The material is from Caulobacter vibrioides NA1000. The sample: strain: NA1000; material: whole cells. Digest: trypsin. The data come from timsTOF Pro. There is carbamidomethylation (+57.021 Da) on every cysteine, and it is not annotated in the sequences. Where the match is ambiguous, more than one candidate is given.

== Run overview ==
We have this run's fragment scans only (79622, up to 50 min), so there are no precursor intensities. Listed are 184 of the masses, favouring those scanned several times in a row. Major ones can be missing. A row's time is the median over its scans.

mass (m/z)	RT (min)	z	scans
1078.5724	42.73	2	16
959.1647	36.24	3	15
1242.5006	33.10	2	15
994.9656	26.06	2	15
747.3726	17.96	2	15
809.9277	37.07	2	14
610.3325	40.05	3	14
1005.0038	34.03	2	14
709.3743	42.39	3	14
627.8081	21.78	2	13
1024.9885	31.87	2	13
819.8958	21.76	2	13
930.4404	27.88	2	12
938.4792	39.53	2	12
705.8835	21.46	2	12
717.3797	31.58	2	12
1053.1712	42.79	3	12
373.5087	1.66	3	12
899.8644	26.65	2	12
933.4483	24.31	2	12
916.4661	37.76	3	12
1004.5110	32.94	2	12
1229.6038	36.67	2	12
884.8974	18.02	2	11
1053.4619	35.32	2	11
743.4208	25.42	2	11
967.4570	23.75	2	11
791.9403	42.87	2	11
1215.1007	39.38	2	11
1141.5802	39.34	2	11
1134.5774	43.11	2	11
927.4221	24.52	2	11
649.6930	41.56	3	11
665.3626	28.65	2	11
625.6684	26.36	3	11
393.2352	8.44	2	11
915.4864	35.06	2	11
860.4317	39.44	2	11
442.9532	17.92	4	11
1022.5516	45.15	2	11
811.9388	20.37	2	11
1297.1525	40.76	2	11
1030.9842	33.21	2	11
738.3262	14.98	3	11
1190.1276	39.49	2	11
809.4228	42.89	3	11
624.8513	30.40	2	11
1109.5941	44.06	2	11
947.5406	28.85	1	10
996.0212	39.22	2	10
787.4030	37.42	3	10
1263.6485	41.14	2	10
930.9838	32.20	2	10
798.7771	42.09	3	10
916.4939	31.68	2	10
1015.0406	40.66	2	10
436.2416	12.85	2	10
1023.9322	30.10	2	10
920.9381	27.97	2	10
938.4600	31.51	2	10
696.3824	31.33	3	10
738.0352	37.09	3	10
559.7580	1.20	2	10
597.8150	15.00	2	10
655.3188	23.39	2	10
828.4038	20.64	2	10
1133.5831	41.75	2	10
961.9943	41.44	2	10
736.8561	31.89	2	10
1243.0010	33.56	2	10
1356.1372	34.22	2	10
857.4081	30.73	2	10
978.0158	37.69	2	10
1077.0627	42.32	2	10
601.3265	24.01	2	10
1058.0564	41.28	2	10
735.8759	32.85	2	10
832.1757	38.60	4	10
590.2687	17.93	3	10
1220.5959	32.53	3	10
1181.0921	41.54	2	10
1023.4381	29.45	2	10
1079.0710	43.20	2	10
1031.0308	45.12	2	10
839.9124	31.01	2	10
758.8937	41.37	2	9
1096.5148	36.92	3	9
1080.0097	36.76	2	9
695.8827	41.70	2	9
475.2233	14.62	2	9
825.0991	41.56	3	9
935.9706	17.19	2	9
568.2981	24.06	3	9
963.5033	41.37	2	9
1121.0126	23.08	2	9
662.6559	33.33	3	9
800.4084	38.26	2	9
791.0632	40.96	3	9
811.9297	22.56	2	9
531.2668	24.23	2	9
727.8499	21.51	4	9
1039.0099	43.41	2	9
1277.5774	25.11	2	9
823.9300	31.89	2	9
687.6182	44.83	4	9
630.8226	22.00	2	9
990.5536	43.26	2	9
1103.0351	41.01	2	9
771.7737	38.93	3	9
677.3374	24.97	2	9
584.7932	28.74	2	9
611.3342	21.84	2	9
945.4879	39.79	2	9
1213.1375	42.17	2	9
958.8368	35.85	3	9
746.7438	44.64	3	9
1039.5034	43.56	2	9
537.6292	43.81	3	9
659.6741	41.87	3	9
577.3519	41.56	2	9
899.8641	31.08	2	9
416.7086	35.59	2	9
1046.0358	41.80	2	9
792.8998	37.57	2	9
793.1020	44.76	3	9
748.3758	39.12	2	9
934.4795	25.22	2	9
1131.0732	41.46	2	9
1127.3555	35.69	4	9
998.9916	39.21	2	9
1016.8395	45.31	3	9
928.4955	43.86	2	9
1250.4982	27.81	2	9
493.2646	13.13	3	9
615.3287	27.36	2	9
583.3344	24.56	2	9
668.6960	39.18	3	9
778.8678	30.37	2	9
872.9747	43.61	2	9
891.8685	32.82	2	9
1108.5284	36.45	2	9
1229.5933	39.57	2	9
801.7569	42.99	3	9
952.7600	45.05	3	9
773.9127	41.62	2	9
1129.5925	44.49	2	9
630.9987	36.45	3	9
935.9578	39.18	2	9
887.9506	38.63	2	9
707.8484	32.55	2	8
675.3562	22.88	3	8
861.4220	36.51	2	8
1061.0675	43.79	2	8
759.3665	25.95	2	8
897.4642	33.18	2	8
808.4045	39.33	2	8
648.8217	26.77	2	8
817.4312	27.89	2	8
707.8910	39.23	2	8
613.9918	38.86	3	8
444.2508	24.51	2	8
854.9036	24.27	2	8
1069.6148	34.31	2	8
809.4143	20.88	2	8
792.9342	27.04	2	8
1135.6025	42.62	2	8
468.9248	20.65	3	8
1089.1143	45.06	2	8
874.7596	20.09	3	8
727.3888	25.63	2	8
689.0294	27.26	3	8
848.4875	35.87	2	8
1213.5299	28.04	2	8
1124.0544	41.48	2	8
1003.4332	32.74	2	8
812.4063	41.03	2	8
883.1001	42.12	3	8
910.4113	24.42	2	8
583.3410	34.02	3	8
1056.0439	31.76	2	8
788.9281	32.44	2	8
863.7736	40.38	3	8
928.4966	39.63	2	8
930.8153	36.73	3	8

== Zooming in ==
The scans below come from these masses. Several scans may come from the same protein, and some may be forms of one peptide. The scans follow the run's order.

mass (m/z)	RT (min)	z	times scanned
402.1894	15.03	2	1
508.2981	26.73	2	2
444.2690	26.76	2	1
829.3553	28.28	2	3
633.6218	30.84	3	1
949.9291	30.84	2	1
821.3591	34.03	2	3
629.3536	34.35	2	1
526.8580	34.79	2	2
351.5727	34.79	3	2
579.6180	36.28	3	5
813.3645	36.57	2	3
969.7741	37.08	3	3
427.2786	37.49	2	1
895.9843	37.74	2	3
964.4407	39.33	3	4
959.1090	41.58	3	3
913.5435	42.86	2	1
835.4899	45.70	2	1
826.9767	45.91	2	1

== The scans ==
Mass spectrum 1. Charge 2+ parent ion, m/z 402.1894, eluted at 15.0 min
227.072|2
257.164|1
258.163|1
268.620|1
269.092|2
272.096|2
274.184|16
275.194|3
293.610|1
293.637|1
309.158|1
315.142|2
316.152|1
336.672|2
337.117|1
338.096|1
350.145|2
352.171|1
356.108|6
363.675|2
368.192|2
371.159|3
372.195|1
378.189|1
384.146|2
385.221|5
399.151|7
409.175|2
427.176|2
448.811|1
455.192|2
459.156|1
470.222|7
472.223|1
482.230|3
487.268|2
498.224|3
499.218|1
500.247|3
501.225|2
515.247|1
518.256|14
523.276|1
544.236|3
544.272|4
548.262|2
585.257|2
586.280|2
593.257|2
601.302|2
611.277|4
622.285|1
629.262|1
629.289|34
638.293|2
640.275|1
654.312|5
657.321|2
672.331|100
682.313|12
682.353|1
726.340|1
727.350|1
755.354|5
Candidate: MAT[Dehydrated]DEVR (prob. 70%); MATDE[Dehydrated]VR (prob. 15%); none of these (prob. 15%)
The peaks do not settle the modification site.
Assignments, assuming the first:
y2+	274.184
y4+	518.256
y5+	601.302
y6+	672.331
y6++	336.672
b6+	629.262
y2-NH3+	257.164
y3-H2O+	385.221
y4-H2O+	500.247
y4-NH3+	501.225
y6-H2O+	654.312
internal-AT[Dehydrated]DE	399.151

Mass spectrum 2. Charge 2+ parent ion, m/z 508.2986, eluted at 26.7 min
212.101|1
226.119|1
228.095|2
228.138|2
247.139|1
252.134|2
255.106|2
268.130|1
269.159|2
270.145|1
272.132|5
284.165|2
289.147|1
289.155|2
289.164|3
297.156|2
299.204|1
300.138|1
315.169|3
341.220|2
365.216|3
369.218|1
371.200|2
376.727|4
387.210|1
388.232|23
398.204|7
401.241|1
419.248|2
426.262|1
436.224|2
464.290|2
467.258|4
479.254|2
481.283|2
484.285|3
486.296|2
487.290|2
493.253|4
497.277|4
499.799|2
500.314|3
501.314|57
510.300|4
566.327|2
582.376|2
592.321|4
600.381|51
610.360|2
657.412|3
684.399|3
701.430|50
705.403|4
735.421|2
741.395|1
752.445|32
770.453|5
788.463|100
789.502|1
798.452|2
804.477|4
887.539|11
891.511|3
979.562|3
Candidate: GAVSTVLVNR (prob. 99%)
Assignments:
y2+	289.164
y3+	388.232
y4+	501.314
y5+	600.381
y6+	701.430
y7+	788.463
y8+	887.539
b3+	228.138
b4+	315.169
y2-NH3+	272.132
y3-NH3+	371.200
y4-NH3+	484.285
y6-NH3+	684.399
y7-H2O+	770.453
b4-H2O+	297.156
b5-H2O+	398.204
b6-H2O+	497.277
b7-H2O+	610.360
internal-STVL	401.241

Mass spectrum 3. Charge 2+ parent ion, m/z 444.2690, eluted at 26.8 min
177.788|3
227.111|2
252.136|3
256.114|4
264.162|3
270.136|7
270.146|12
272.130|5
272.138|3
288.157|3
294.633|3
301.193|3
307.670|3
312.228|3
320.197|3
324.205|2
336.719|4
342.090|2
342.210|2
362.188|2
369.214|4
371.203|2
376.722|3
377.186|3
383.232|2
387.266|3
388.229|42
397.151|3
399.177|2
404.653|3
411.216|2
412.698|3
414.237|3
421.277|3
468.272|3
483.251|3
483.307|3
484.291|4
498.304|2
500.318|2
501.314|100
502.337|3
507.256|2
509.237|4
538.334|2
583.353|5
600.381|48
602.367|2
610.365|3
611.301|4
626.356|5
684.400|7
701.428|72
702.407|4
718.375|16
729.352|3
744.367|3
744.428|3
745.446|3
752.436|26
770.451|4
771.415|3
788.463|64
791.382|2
Relative to scan 2, this peptide measures about 128.06 Da lighter. The peaks in common include that scan's y3+, y4+, y5+, y6+ and y7+.
Candidate: VSTVLVNR (prob. 99%)
Assignments:
y3+	388.229
y4+	501.314
y5+	600.381
y6+	701.428
y7+	788.463
b3+	288.157
b5+	500.318
y2-NH3+	272.138
y3-NH3+	371.203
y4-H2O+	483.307
y4-NH3+	484.291
y5-NH3+	583.353
y6-NH3+	684.400
y6-H2O++	342.210
y7-H2O+	770.451
b3-H2O+	270.146
b4-H2O+	369.214
internal-VLV	312.228

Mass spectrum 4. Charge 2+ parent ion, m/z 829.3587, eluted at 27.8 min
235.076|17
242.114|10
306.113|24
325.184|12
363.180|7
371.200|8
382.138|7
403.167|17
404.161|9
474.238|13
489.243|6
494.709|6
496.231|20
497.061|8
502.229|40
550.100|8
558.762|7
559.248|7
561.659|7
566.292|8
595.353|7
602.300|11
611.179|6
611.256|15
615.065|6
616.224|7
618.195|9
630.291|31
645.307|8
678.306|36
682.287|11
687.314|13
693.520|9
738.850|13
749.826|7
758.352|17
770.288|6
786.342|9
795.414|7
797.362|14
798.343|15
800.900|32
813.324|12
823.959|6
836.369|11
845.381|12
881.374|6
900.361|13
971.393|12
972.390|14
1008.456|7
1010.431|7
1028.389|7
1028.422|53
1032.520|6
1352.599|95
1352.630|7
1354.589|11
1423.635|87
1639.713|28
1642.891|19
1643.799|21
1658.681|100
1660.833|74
Candidate: SM[Oxidation]APVGAGASMADMM[Oxidation]AK (prob. 55%); SM[Oxidation]APVGAGASMADM[Oxidation]MAK (prob. 45%)
The peaks do not settle the modification site.
Assignments, assuming the first:
y4+	496.231
y5+	611.256
y6+	682.287
y7+	813.324
y8+	900.361
y9+	971.393
y10+	1028.422
y14+	1352.599
y15+	1423.635
b2+	235.076
b3+	306.113
b4+	403.167
b5+	502.229
b6+	559.248
b7+	630.291
b8+	687.314
b9+	758.352
b10+	845.381
b3-CH4SO+	242.114
b7-CH4SO+	566.292
a5+	474.238
a7+	602.300
p-CH4SO++	797.362
internal-APVG	325.184
y9+ iso1	972.390

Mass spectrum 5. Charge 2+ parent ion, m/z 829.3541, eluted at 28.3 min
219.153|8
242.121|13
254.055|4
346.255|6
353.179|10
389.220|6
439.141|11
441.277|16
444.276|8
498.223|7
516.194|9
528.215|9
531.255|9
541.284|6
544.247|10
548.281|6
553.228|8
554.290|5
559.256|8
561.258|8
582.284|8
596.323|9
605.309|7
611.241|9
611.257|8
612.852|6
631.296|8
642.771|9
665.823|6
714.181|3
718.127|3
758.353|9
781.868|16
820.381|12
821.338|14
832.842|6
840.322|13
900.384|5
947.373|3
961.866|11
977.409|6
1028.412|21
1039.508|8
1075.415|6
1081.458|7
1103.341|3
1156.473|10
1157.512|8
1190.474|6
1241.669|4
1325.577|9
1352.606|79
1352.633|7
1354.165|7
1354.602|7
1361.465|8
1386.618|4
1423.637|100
Candidate: SM[Oxidation]APVGAGASMADMM[Oxidation]AK (prob. 45%); SM[Oxidation]APVGAGASMADM[Oxidation]MAK (prob. 40%); none of these (prob. 15%)
The peaks do not settle the modification site.
Assignments, assuming the first:
y5+	611.257
y10+	1028.412
y12+	1156.473
y14+	1352.606
y15+	1423.637
b6+	559.256
b9+	758.353
y11-H2O+	1081.458

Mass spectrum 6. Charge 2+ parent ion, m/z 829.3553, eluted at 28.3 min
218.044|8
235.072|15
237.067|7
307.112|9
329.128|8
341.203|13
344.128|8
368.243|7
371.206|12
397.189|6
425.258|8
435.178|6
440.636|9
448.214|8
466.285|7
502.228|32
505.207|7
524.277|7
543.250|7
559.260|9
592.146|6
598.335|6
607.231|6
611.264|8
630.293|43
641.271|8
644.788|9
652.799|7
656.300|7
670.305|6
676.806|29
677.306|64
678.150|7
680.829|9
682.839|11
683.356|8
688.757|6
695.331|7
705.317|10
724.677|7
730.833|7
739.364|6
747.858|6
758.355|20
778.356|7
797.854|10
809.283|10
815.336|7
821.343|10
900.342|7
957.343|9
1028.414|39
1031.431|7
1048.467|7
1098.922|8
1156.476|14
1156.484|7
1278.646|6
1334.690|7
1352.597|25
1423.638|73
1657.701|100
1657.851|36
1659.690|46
Candidate: SM[Oxidation]APVGAGASMADMM[Oxidation]AK (prob. 45%); SM[Oxidation]APVGAGASMADM[Oxidation]MAK (prob. 35%); SM[Oxidation]APVGAGASM[Oxidation]ADMMAK (prob. 10%)
The peaks do not settle the modification site.
Assignments, assuming the first:
y5+	611.264
y10+	1028.414
y12+	1156.476
y14+	1352.597
y14++	676.806
y15+	1423.638
b2+	235.072
b5+	502.228
b6+	559.260
b7+	630.293
b9+	758.355
p+	1657.701

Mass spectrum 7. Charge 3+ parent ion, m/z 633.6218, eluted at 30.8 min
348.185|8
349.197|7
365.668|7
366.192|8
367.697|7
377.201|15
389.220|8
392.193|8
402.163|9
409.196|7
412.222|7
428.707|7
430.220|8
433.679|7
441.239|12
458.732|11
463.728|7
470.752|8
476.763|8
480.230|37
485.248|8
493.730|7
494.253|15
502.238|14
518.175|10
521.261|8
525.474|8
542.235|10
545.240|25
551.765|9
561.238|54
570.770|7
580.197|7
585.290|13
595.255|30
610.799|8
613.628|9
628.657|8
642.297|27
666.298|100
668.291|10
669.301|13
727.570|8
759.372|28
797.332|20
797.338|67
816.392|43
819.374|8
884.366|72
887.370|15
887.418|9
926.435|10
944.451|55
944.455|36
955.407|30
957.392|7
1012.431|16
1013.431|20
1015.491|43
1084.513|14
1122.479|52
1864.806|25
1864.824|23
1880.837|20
Candidate: EKSM[Oxidation]APVGAGASMADMMAK (prob. 99%)
Assignments:
y3+	349.197
y4+	480.230
y5+	595.255
y6+	666.298
y7+	797.338
y8+	884.366
y9+	955.407
y10+	1012.431
y11++	542.235
b7+	759.372
b8+	816.392
b10+	944.451
b11+	1015.491
b12++	551.765
y8-H2O++	433.679
y12-H2O+	1122.479
b5-H2O+	545.240
b6-H2O+	642.297
b10-H2O+	926.435
b10-H2O++	463.728
b12-H2O+	1084.513

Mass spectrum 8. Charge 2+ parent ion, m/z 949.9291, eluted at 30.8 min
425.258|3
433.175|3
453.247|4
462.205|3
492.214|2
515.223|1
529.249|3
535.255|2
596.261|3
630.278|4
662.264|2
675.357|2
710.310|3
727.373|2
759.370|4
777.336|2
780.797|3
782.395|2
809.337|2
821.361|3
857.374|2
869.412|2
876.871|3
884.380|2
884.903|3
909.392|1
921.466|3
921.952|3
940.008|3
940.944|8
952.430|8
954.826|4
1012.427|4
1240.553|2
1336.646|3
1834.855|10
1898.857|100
Same neutral mass as scan 7, at another charge and at about the same time. The peaks in common include that scan's b7+, y8+ and y10+.
Candidate: EKSM[Oxidation]APVGAGASMADMMAK (prob. 90%)
Assignments:
y8+	884.380
y10+	1012.427
y17++	821.361
b4+	492.214
b7+	759.370
b15++	710.310
b18++	876.871
b9-H2O+	869.412
p+	1898.857

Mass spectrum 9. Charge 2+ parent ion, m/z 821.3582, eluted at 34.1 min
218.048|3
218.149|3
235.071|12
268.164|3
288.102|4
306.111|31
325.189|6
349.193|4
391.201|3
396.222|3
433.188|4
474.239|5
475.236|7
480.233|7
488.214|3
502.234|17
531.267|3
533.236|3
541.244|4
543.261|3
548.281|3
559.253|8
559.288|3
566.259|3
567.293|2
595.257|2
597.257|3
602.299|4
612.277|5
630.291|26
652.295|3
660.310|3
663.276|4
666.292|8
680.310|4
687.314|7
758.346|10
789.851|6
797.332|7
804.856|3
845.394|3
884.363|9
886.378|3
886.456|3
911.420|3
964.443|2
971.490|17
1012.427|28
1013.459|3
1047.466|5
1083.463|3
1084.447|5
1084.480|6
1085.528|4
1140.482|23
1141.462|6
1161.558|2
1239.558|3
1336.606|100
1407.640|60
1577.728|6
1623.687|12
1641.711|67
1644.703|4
Against scan 7, the neutral mass is about 257.14 Da lighter. Shared peaks include scan 7's y3+, y4+, y5+, y6+, y7+, y8+ and y10+. Shifted by that mass: scan 7's b7+ to 502.234 (b5+ here), b8+ to 559.253 (b6+ here), b10+ to 687.314 (b8+ here), b11+ to 758.346 (b9+ here).
Candidate: SM[Oxidation]APVGAGASMADMMAK (prob. 99%)
Assignments:
y2+	218.149
y3+	349.193
y4+	480.233
y5+	595.257
y6+	666.292
y7+	797.332
y8+	884.363
y10+	1012.427
y11+	1083.463
y12+	1140.482
y13+	1239.558
y14+	1336.606
y15+	1407.640
b2+	235.071
b3+	306.111
b5+	502.234
b6+	559.253
b7+	630.291
b8+	687.314
b9+	758.346
b10+	845.394
b12+	1047.466
y11-H2O++	533.236
b3-H2O+	288.102
b6-H2O+	541.244
b7-H2O+	612.277
a5+	474.239
a7+	602.299
p+	1641.711
internal-APV	268.164
internal-APVG	325.189

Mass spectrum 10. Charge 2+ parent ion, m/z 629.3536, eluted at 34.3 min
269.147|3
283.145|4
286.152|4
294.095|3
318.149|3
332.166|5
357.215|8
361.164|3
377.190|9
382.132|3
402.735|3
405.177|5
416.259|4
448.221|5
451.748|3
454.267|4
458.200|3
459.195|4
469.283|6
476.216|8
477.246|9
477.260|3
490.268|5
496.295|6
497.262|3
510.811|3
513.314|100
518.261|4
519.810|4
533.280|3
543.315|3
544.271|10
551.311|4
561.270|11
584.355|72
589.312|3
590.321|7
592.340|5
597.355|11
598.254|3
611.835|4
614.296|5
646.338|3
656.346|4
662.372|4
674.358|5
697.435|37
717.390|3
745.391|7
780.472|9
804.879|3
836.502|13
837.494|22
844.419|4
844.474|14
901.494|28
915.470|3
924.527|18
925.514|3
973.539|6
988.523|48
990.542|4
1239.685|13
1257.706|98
Candidate: GVLSGM[Oxidation]LAPIQR (prob. 99%)
Assignments:
y3+	416.259
y4+	513.314
y5+	584.355
y6+	697.435
y7+	844.474
y8+	901.494
y9+	988.523
y10++	551.311
b4+	357.215
b6+	561.270
b7+	674.358
b8+	745.391
y2-NH3+	286.152
y4-NH3+	496.295
y7-CH4SO+	780.472
y8-CH4SO+	837.494
y9-CH4SO+	924.527
y11-NH3++	592.340
b7-H2O+	656.346
a6+	533.280
p-CH4SO++	597.355
p+	1257.706
internal-GM[Oxidation]L	318.149
internal-M[Oxidation]LA	332.166

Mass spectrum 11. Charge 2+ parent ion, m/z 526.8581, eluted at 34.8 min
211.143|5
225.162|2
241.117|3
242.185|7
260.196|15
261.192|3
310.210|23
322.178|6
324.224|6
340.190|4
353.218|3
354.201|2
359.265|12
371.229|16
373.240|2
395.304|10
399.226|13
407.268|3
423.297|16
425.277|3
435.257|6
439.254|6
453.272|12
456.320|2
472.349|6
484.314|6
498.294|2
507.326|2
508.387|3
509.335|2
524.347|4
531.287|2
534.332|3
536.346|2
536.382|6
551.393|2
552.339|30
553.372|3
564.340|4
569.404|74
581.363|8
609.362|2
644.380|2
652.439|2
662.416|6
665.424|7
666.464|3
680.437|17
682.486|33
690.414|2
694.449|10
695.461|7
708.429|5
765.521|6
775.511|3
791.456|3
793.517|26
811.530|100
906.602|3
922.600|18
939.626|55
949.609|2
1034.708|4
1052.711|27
Candidate: LKELPLVIK (prob. 99%)
Assignments:
y2+	260.196
y3+	359.265
y4+	472.349
y5+	569.404
y6+	682.486
y7+	811.530
y8+	939.626
b2+	242.185
b3+	371.229
b4+	484.314
b5+	581.363
b6+	694.449
b7+	793.517
b8+	906.602
y8-NH3+	922.600
b2-NH3+	225.162
b3-H2O+	353.218
b3-NH3+	354.201
b5-NH3+	564.340
b7-H2O+	775.511
a4+	456.320
a5+	553.372
a7+	765.521
p+	1052.711
internal-LP	211.143
internal-PLV	310.210
internal-LPLV	423.297
internal-ELPL	453.272

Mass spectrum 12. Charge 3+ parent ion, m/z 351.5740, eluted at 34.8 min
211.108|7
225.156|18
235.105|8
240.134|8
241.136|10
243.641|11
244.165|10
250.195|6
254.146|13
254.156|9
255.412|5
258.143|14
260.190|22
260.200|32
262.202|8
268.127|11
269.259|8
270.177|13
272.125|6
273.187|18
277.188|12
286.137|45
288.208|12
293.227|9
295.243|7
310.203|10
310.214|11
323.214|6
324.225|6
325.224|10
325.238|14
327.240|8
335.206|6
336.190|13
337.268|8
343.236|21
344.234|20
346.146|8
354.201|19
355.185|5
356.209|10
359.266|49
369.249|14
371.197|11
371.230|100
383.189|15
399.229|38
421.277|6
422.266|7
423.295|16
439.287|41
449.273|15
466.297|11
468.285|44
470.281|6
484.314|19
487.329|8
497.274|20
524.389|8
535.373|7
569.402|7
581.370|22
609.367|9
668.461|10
Same neutral mass as scan 11, at another charge and at about the same time. The peaks in common include scan 11's b3+, b4+, b5+, y2+, y3+ and y5+.
Candidate: LKELPLVIK (prob. 90%)
Assignments:
y2+	260.200
y3+	359.266
y5+	569.402
b3+	371.230
b4+	484.314
b5+	581.370
b2-NH3+	225.156
b3-NH3+	354.201
b4-H2O+	466.297
a3+	343.236
internal-PLV	310.214
internal-LPLV	423.295
internal-KELP	468.285

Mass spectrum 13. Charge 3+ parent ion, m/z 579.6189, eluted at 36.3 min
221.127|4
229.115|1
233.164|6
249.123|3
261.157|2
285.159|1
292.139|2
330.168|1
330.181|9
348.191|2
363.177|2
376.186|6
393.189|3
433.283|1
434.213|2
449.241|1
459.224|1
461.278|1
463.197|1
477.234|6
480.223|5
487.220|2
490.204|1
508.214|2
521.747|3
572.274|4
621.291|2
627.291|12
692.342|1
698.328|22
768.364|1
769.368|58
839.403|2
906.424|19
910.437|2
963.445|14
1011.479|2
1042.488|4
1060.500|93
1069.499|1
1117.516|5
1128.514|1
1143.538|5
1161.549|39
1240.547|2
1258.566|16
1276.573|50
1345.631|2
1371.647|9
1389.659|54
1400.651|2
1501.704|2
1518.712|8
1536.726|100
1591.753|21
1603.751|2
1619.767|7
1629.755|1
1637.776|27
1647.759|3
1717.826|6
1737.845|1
Candidate: VTFLDTPGHAAFSSMR (prob. 70%); VTFLDTPGHAAFSAM[Oxidation]R (prob. 30%)
The evidence is split between these peptides.
Assignments, assuming the first:
y3+	393.189
y4+	480.223
y5+	627.291
y6+	698.328
y7+	769.368
y8+	906.424
y9+	963.445
y10+	1060.500
y11+	1161.549
y12+	1276.573
y13+	1389.659
y14+	1536.726
y15+	1637.776
b3+	348.191
b4+	461.278
y4-NH3+	463.197
y7-H2O++	376.186
y10-H2O+	1042.488
y10-H2O++	521.747
y11-H2O+	1143.538
y11-H2O++	572.274
y12-H2O+	1258.566
y13-H2O+	1371.647
y14-H2O+	1518.712
y15-H2O+	1619.767
b3-H2O+	330.181
a4+	433.283
internal-TF-CO	221.127
internal-FL-CO	233.164
internal-TF	249.123
internal-FL	261.157
internal-PGH	292.139
internal-LDT	330.168
internal-PGHA	363.177
internal-PGHAA	434.213
internal-TFLD	477.234

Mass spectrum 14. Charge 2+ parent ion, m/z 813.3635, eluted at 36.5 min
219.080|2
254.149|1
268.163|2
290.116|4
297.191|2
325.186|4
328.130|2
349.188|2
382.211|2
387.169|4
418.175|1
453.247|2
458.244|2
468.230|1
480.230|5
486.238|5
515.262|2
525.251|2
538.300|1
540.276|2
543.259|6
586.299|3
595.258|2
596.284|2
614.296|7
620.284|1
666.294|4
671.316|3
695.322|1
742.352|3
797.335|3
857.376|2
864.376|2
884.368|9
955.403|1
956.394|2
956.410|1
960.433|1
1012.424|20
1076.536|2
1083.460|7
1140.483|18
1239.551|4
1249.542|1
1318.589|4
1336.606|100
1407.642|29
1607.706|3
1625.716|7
Relative to scan 9, the neutral mass is about 15.99 Da lighter. Recurring here: scan 9's y7+, y8+, y10+, y11+, y12+, y13+, y14+ and y15+. Shifted by that mass: scan 9's b2+ to 219.080, b3+ to 290.116, b5+ to 486.238, b6+ to 543.259, b7+ to 614.296.
Candidate: SMAPVGAGASMADMMAK (prob. 99%)
Assignments:
y3+	349.188
y4+	480.230
y5+	595.258
y6+	666.294
y7+	797.335
y8+	884.368
y9+	955.403
y10+	1012.424
y11+	1083.460
y12+	1140.483
y13+	1239.551
y13++	620.284
y14+	1336.606
y15+	1407.642
b2+	219.080
b3+	290.116
b4+	387.169
b5+	486.238
b6+	543.259
b7+	614.296
b8+	671.316
b9+	742.352
b11+	960.433
y14-H2O+	1318.589
y15-H2O++	695.322
b5-H2O+	468.230
b6-H2O+	525.251
b7-H2O+	596.284
a5+	458.244
a6+	515.262
a7+	586.299
p+	1625.716
internal-PVG	254.149
internal-APVG	325.186
internal-PVGAG	382.211
internal-PVGAGA	453.247
y9+ iso1	956.410

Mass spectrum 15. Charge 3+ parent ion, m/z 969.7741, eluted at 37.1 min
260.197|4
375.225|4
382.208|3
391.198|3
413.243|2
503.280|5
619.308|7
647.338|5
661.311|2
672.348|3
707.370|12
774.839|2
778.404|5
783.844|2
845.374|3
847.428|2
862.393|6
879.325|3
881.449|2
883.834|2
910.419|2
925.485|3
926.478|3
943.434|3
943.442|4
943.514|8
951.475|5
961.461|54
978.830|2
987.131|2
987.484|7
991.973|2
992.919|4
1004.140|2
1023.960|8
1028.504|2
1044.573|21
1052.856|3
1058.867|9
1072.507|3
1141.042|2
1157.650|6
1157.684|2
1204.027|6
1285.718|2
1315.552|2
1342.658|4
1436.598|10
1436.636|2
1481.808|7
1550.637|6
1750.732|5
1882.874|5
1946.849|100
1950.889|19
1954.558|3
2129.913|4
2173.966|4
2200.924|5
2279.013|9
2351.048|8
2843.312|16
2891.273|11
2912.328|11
Candidate: FKDEVNEVPVGQECGM[Oxidation]M[Oxidation]FAGFQDIK (prob. 99%)
Assignments:
y2+	260.197
y3+	375.225
y4+	503.280
y6+	707.370
y7+	778.404
y8+	925.485
y9+	1072.507
y12+	1436.598
y15+	1750.732
y17+	1946.849
b3+	391.198
b5+	619.308
b7+	862.393
b8+	961.461
b12+	1342.658
b18+	2129.913
b19+	2200.924
b7-NH3+	845.374
b8-H2O+	943.442
b23-H2O++	1315.552
internal-PVGQ	382.208

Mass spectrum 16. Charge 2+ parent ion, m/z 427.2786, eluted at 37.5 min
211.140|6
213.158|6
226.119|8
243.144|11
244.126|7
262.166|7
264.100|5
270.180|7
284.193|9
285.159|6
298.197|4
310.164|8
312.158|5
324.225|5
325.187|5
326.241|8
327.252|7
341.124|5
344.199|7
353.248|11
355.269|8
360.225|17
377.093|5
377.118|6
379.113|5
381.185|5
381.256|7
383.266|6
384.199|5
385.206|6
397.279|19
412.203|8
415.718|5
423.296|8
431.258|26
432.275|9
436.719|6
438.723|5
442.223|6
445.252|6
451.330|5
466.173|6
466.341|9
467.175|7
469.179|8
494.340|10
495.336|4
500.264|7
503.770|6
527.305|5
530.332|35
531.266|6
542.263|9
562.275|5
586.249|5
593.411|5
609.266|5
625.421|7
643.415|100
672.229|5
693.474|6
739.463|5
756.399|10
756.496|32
Candidate: PIIVAVNK (prob. 99%)
Assignments:
y3+	360.225
y4+	431.258
y5+	530.332
y6+	643.415
y7+	756.496
b2+	211.140
b3+	324.225
b4+	423.296
b5+	494.340
b6+	593.411
y2-H2O+	243.144
y2-NH3+	244.126
y7-NH3+	739.463
a5+	466.341
internal-IV	213.158
internal-VAV	270.180
internal-IIV	326.241
internal-IVAV	383.266
internal-IIVA	397.279

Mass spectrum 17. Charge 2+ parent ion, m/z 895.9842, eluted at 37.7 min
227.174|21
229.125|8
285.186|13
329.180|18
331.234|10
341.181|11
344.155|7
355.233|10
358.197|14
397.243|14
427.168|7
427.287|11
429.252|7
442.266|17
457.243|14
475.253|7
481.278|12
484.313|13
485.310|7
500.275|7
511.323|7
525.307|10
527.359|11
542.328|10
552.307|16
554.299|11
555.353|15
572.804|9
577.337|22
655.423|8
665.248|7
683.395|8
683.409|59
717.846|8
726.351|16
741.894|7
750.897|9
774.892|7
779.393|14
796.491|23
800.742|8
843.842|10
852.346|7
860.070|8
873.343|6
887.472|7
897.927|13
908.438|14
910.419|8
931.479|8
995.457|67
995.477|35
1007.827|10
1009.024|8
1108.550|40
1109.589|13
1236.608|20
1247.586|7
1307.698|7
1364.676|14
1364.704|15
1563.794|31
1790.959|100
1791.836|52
Candidate: IILSGAGAISESDVM[Oxidation]LAK (prob. 99%)
Assignments:
y3+	331.234
y5+	577.337
y7+	779.393
y8+	908.438
y9+	995.477
y10+	1108.550
y12+	1236.608
y14+	1364.676
y15++	726.351
b2+	227.174
b4+	427.287
b5+	484.313
b6+	555.353
b8+	683.409
b9+	796.491
y15-NH3++	717.846
p-NH3++	887.472
p+	1790.959
internal-LSGA	329.180

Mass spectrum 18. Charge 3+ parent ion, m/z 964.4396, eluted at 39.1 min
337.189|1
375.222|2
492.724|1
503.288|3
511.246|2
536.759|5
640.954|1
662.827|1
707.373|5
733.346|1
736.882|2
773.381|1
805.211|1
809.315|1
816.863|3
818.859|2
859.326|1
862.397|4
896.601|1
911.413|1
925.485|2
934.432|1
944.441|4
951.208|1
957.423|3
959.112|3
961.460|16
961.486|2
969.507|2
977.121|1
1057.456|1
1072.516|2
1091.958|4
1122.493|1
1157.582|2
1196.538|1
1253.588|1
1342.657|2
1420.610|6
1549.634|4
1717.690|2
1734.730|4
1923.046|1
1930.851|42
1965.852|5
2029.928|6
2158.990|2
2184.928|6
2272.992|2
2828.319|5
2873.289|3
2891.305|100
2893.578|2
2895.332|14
Compared with scan 15, the neutral mass is about 16.00 Da lighter. Recurring here: scan 15's b7+, b8+, b12+, y3+, y4+, y6+, y8+ and y9+. Moved by the same mass: scan 15's b19+ to 2184.928, y12+ to 1420.610, y15+ to 1734.730, y17+ to 1930.851.
Candidate: FKDEVNEVPVGQECGMM[Oxidation]FAGFQDIK (prob. 98%)
Assignments:
y3+	375.222
y4+	503.288
y6+	707.373
y8+	925.485
y9+	1072.516
y9++	536.759
y12+	1420.610
y13+	1549.634
y15+	1734.730
y17+	1930.851
y18+	2029.928
y19+	2158.990
y20+	2272.992
b6+	733.346
b7+	862.397
b8+	961.460
b10+	1157.582
b12+	1342.657
b18++	1057.456
b19+	2184.928
y15-NH3+	1717.690
y17-NH3++	957.423
b8-NH3+	944.441
b12-H2O++	662.827
p+	2891.305

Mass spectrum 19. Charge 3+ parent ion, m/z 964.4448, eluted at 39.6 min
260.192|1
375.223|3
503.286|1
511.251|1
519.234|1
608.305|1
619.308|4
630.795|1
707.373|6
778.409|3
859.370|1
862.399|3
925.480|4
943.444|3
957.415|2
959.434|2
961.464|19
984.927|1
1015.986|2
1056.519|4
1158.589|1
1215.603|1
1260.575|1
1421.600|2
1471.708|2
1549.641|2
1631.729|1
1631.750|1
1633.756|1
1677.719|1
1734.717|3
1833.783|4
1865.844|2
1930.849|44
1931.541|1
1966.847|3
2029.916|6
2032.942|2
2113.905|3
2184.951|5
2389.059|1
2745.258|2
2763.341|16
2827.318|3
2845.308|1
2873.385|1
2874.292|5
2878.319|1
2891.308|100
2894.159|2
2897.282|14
The same precursor as scan 18. A modification may sit on another residue here, which would move the fragments between the two sites. Recurring here: that scan's y3+, y4+, y6+, y8+, y13+, y15+, y17+ and y18+.
Candidate: FKDEVNEVPVGQECGM[Oxidation]MFAGFQDIK (prob. 95%)
Assignments:
y2+	260.192
y3+	375.223
y4+	503.286
y6+	707.373
y7+	778.409
y8+	925.480
y9+	1056.519
y11+	1260.575
y11++	630.795
y13+	1549.641
y14+	1677.719
y15+	1734.717
y16+	1833.783
y17+	1930.849
y18+	2029.916
b5+	619.308
b7+	862.399
b8+	961.464
b13+	1471.708
b14+	1631.729
b17+	1966.847
b18+	2113.905
b19+	2184.951
b21+	2389.059
y15-NH3++	859.370
y17-NH3++	957.415
b8-H2O+	943.444
p+	2891.308
internal-PVGQE	511.251

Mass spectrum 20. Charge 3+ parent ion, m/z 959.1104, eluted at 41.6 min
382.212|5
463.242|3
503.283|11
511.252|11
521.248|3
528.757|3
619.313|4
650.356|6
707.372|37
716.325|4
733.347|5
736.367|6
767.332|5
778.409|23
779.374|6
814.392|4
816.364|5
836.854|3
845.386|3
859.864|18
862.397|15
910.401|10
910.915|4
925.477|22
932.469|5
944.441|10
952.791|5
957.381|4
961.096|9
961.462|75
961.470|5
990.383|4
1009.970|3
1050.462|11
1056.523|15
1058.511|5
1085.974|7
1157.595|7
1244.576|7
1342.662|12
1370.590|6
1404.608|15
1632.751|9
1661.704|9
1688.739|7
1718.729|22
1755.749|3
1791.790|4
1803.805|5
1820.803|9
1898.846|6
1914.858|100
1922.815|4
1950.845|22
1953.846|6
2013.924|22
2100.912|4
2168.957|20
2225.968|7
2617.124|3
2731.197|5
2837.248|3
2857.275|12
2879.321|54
Relative to scan 18, the neutral mass is about 15.99 Da lighter. The peaks in common include scan 18's b6+, b7+, b8+, b10+, b12+, y4+, y6+ and y8+. Moved by the same mass, divided by the ion's charge: that scan's b19+ to 2168.957, y9+ to 1056.523, y9++ to 528.757, y12+ to 1404.608, y15+ to 1718.729.
Candidate: FKDEVNEVPVGQECGMMFAGFQDIK (prob. 99%)
Assignments:
y4+	503.283
y5+	650.356
y6+	707.372
y7+	778.409
y8+	925.477
y8++	463.242
y9+	1056.523
y9++	528.757
y11+	1244.576
y12+	1404.608
y13++	767.332
y14+	1661.704
y15+	1718.729
y15++	859.864
y17+	1914.858
y18+	2013.924
b5+	619.313
b6+	733.347
b7+	862.397
b8+	961.462
b9+	1058.511
b10+	1157.595
b12+	1342.662
b13++	736.367
b14++	816.364
b15+	1688.739
b16++	910.401
b17+	1950.845
b19+	2168.957
b20+	2225.968
b6-NH3+	716.325
b8-NH3+	944.441
b9-NH3++	521.248
internal-PVGQE	511.252

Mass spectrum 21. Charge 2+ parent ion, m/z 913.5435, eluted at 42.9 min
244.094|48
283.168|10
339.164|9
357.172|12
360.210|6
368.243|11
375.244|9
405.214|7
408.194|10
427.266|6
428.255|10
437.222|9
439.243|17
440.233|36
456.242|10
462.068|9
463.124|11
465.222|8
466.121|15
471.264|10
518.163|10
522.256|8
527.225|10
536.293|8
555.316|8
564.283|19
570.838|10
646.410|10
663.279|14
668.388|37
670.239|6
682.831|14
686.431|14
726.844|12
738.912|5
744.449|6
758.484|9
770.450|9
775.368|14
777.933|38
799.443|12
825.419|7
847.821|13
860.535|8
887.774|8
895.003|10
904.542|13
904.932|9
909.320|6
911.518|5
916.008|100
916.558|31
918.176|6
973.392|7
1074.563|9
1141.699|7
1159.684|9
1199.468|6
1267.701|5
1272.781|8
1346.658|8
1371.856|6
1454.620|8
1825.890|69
Candidate: QDIVVLELGTLQTLKR (prob. 90%)
Assignments:
y6+	758.484
y8+	916.558
b2+	244.094
b3+	357.172
b4+	456.242
b5+	555.316
b6+	668.388
y10-H2O++	570.838
b3-H2O+	339.164
p-H2O++	904.542

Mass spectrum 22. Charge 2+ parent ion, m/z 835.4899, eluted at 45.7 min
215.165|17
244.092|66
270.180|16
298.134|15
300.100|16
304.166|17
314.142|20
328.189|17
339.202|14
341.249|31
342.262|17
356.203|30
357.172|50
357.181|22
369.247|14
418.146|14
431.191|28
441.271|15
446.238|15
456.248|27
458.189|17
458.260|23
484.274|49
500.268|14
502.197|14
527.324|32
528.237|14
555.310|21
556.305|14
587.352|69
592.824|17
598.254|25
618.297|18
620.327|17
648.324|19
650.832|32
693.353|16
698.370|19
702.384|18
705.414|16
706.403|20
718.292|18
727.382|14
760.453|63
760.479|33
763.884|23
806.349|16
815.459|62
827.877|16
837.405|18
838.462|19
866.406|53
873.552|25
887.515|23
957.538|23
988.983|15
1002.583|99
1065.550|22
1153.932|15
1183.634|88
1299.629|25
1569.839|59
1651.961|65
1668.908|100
Against scan 21, the neutral mass is about 156.11 Da lighter. The peaks in common include scan 21's b2+, b3+, b4+ and b5+. Shifted by that mass: that scan's y8+ to 760.453 (y7+ here).
Candidate: QDIVVLELGTLQTLK (prob. 85%); DQIVVLELGTLQTLK (prob. 15%)
Two adjacent residues could be the other way round.
Assignments, assuming the first:
y7+	760.453
y8+	873.552
y9+	1002.583
b2+	244.092
b3+	357.181
b4+	456.248
b5+	555.310

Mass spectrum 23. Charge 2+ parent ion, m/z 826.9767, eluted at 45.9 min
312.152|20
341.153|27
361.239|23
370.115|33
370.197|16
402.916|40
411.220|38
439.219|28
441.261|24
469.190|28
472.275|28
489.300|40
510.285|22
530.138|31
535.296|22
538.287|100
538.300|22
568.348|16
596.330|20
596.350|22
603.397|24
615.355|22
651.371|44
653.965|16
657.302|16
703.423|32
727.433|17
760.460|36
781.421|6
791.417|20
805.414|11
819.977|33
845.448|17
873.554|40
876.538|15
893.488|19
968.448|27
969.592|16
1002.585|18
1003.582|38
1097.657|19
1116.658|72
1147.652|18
Compared with scan 22, the neutral mass is about 17.03 Da lighter. The peaks in common include scan 22's y7+, y8+ and y9+. Moved by the same mass: scan 22's b4+ to 439.219, b5+ to 538.287.
Candidate: [Gln->pyro-Glu]-QDIVVLELGTLQTLK (prob. 99%)
Assignments:
y3+	361.239
y4+	489.300
y6+	703.423
y7+	760.460
y8+	873.554
y9+	1002.585
b4+	439.219
b5+	538.287
b6+	651.371
b8+	893.488
y4-NH3+	472.275
y10-H2O+	1097.657
a3+	312.152
a4+	411.220

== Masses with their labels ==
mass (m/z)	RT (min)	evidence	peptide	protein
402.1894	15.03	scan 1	MAT[Dehydrated]DEVR (site uncertain)	infB
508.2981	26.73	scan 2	GAVSTVLVNR	infB
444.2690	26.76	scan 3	VSTVLVNR	infB
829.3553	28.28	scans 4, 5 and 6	SM[Oxidation]APVGAGASMADMM[Oxidation]AK (site uncertain)	infB
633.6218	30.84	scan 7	EKSM[Oxidation]APVGAGASMADMMAK	infB
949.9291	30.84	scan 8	EKSM[Oxidation]APVGAGASMADMMAK	infB
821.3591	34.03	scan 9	SM[Oxidation]APVGAGASMADMMAK	infB
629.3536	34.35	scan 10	GVLSGM[Oxidation]LAPIQR	infB
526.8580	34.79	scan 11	LKELPLVIK	infB
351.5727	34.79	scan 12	LKELPLVIK	infB
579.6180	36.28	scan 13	VTFLDTPGHAAFSSMR (uncertain)	infB, if the peptide is right
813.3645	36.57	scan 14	SMAPVGAGASMADMMAK	infB
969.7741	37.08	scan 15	FKDEVNEVPVGQECGM[Oxidation]M[Oxidation]FAGFQDIK	infB
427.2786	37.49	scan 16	PIIVAVNK	infB
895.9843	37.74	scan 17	IILSGAGAISESDVM[Oxidation]LAK	infB
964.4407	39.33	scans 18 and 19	FKDEVNEVPVGQECGMM[Oxidation]FAGFQDIK	infB
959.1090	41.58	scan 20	FKDEVNEVPVGQECGMMFAGFQDIK	infB
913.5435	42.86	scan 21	QDIVVLELGTLQTLKR	infB
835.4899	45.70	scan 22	QDIVVLELGTLQTLK	infB
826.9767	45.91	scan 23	[Gln->pyro-Glu]-QDIVVLELGTLQTLK	infB

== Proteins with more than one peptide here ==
- Scans 1, 2, 3, 4, 5, 6, 7, 8, 9, 10, 11, 12, 14, 15, 16, 17, 18, 19, 20, 21, 22 and 23: 12 peptides of Translation initiation factor IF-2 (infB, Q9AC25). These scans cover residues 609-616, 696-705, 780-798, 804-812, 829-835, 838-855, 898-909 and 951-991 of its 1009 residues. Scan 13 may belong here too.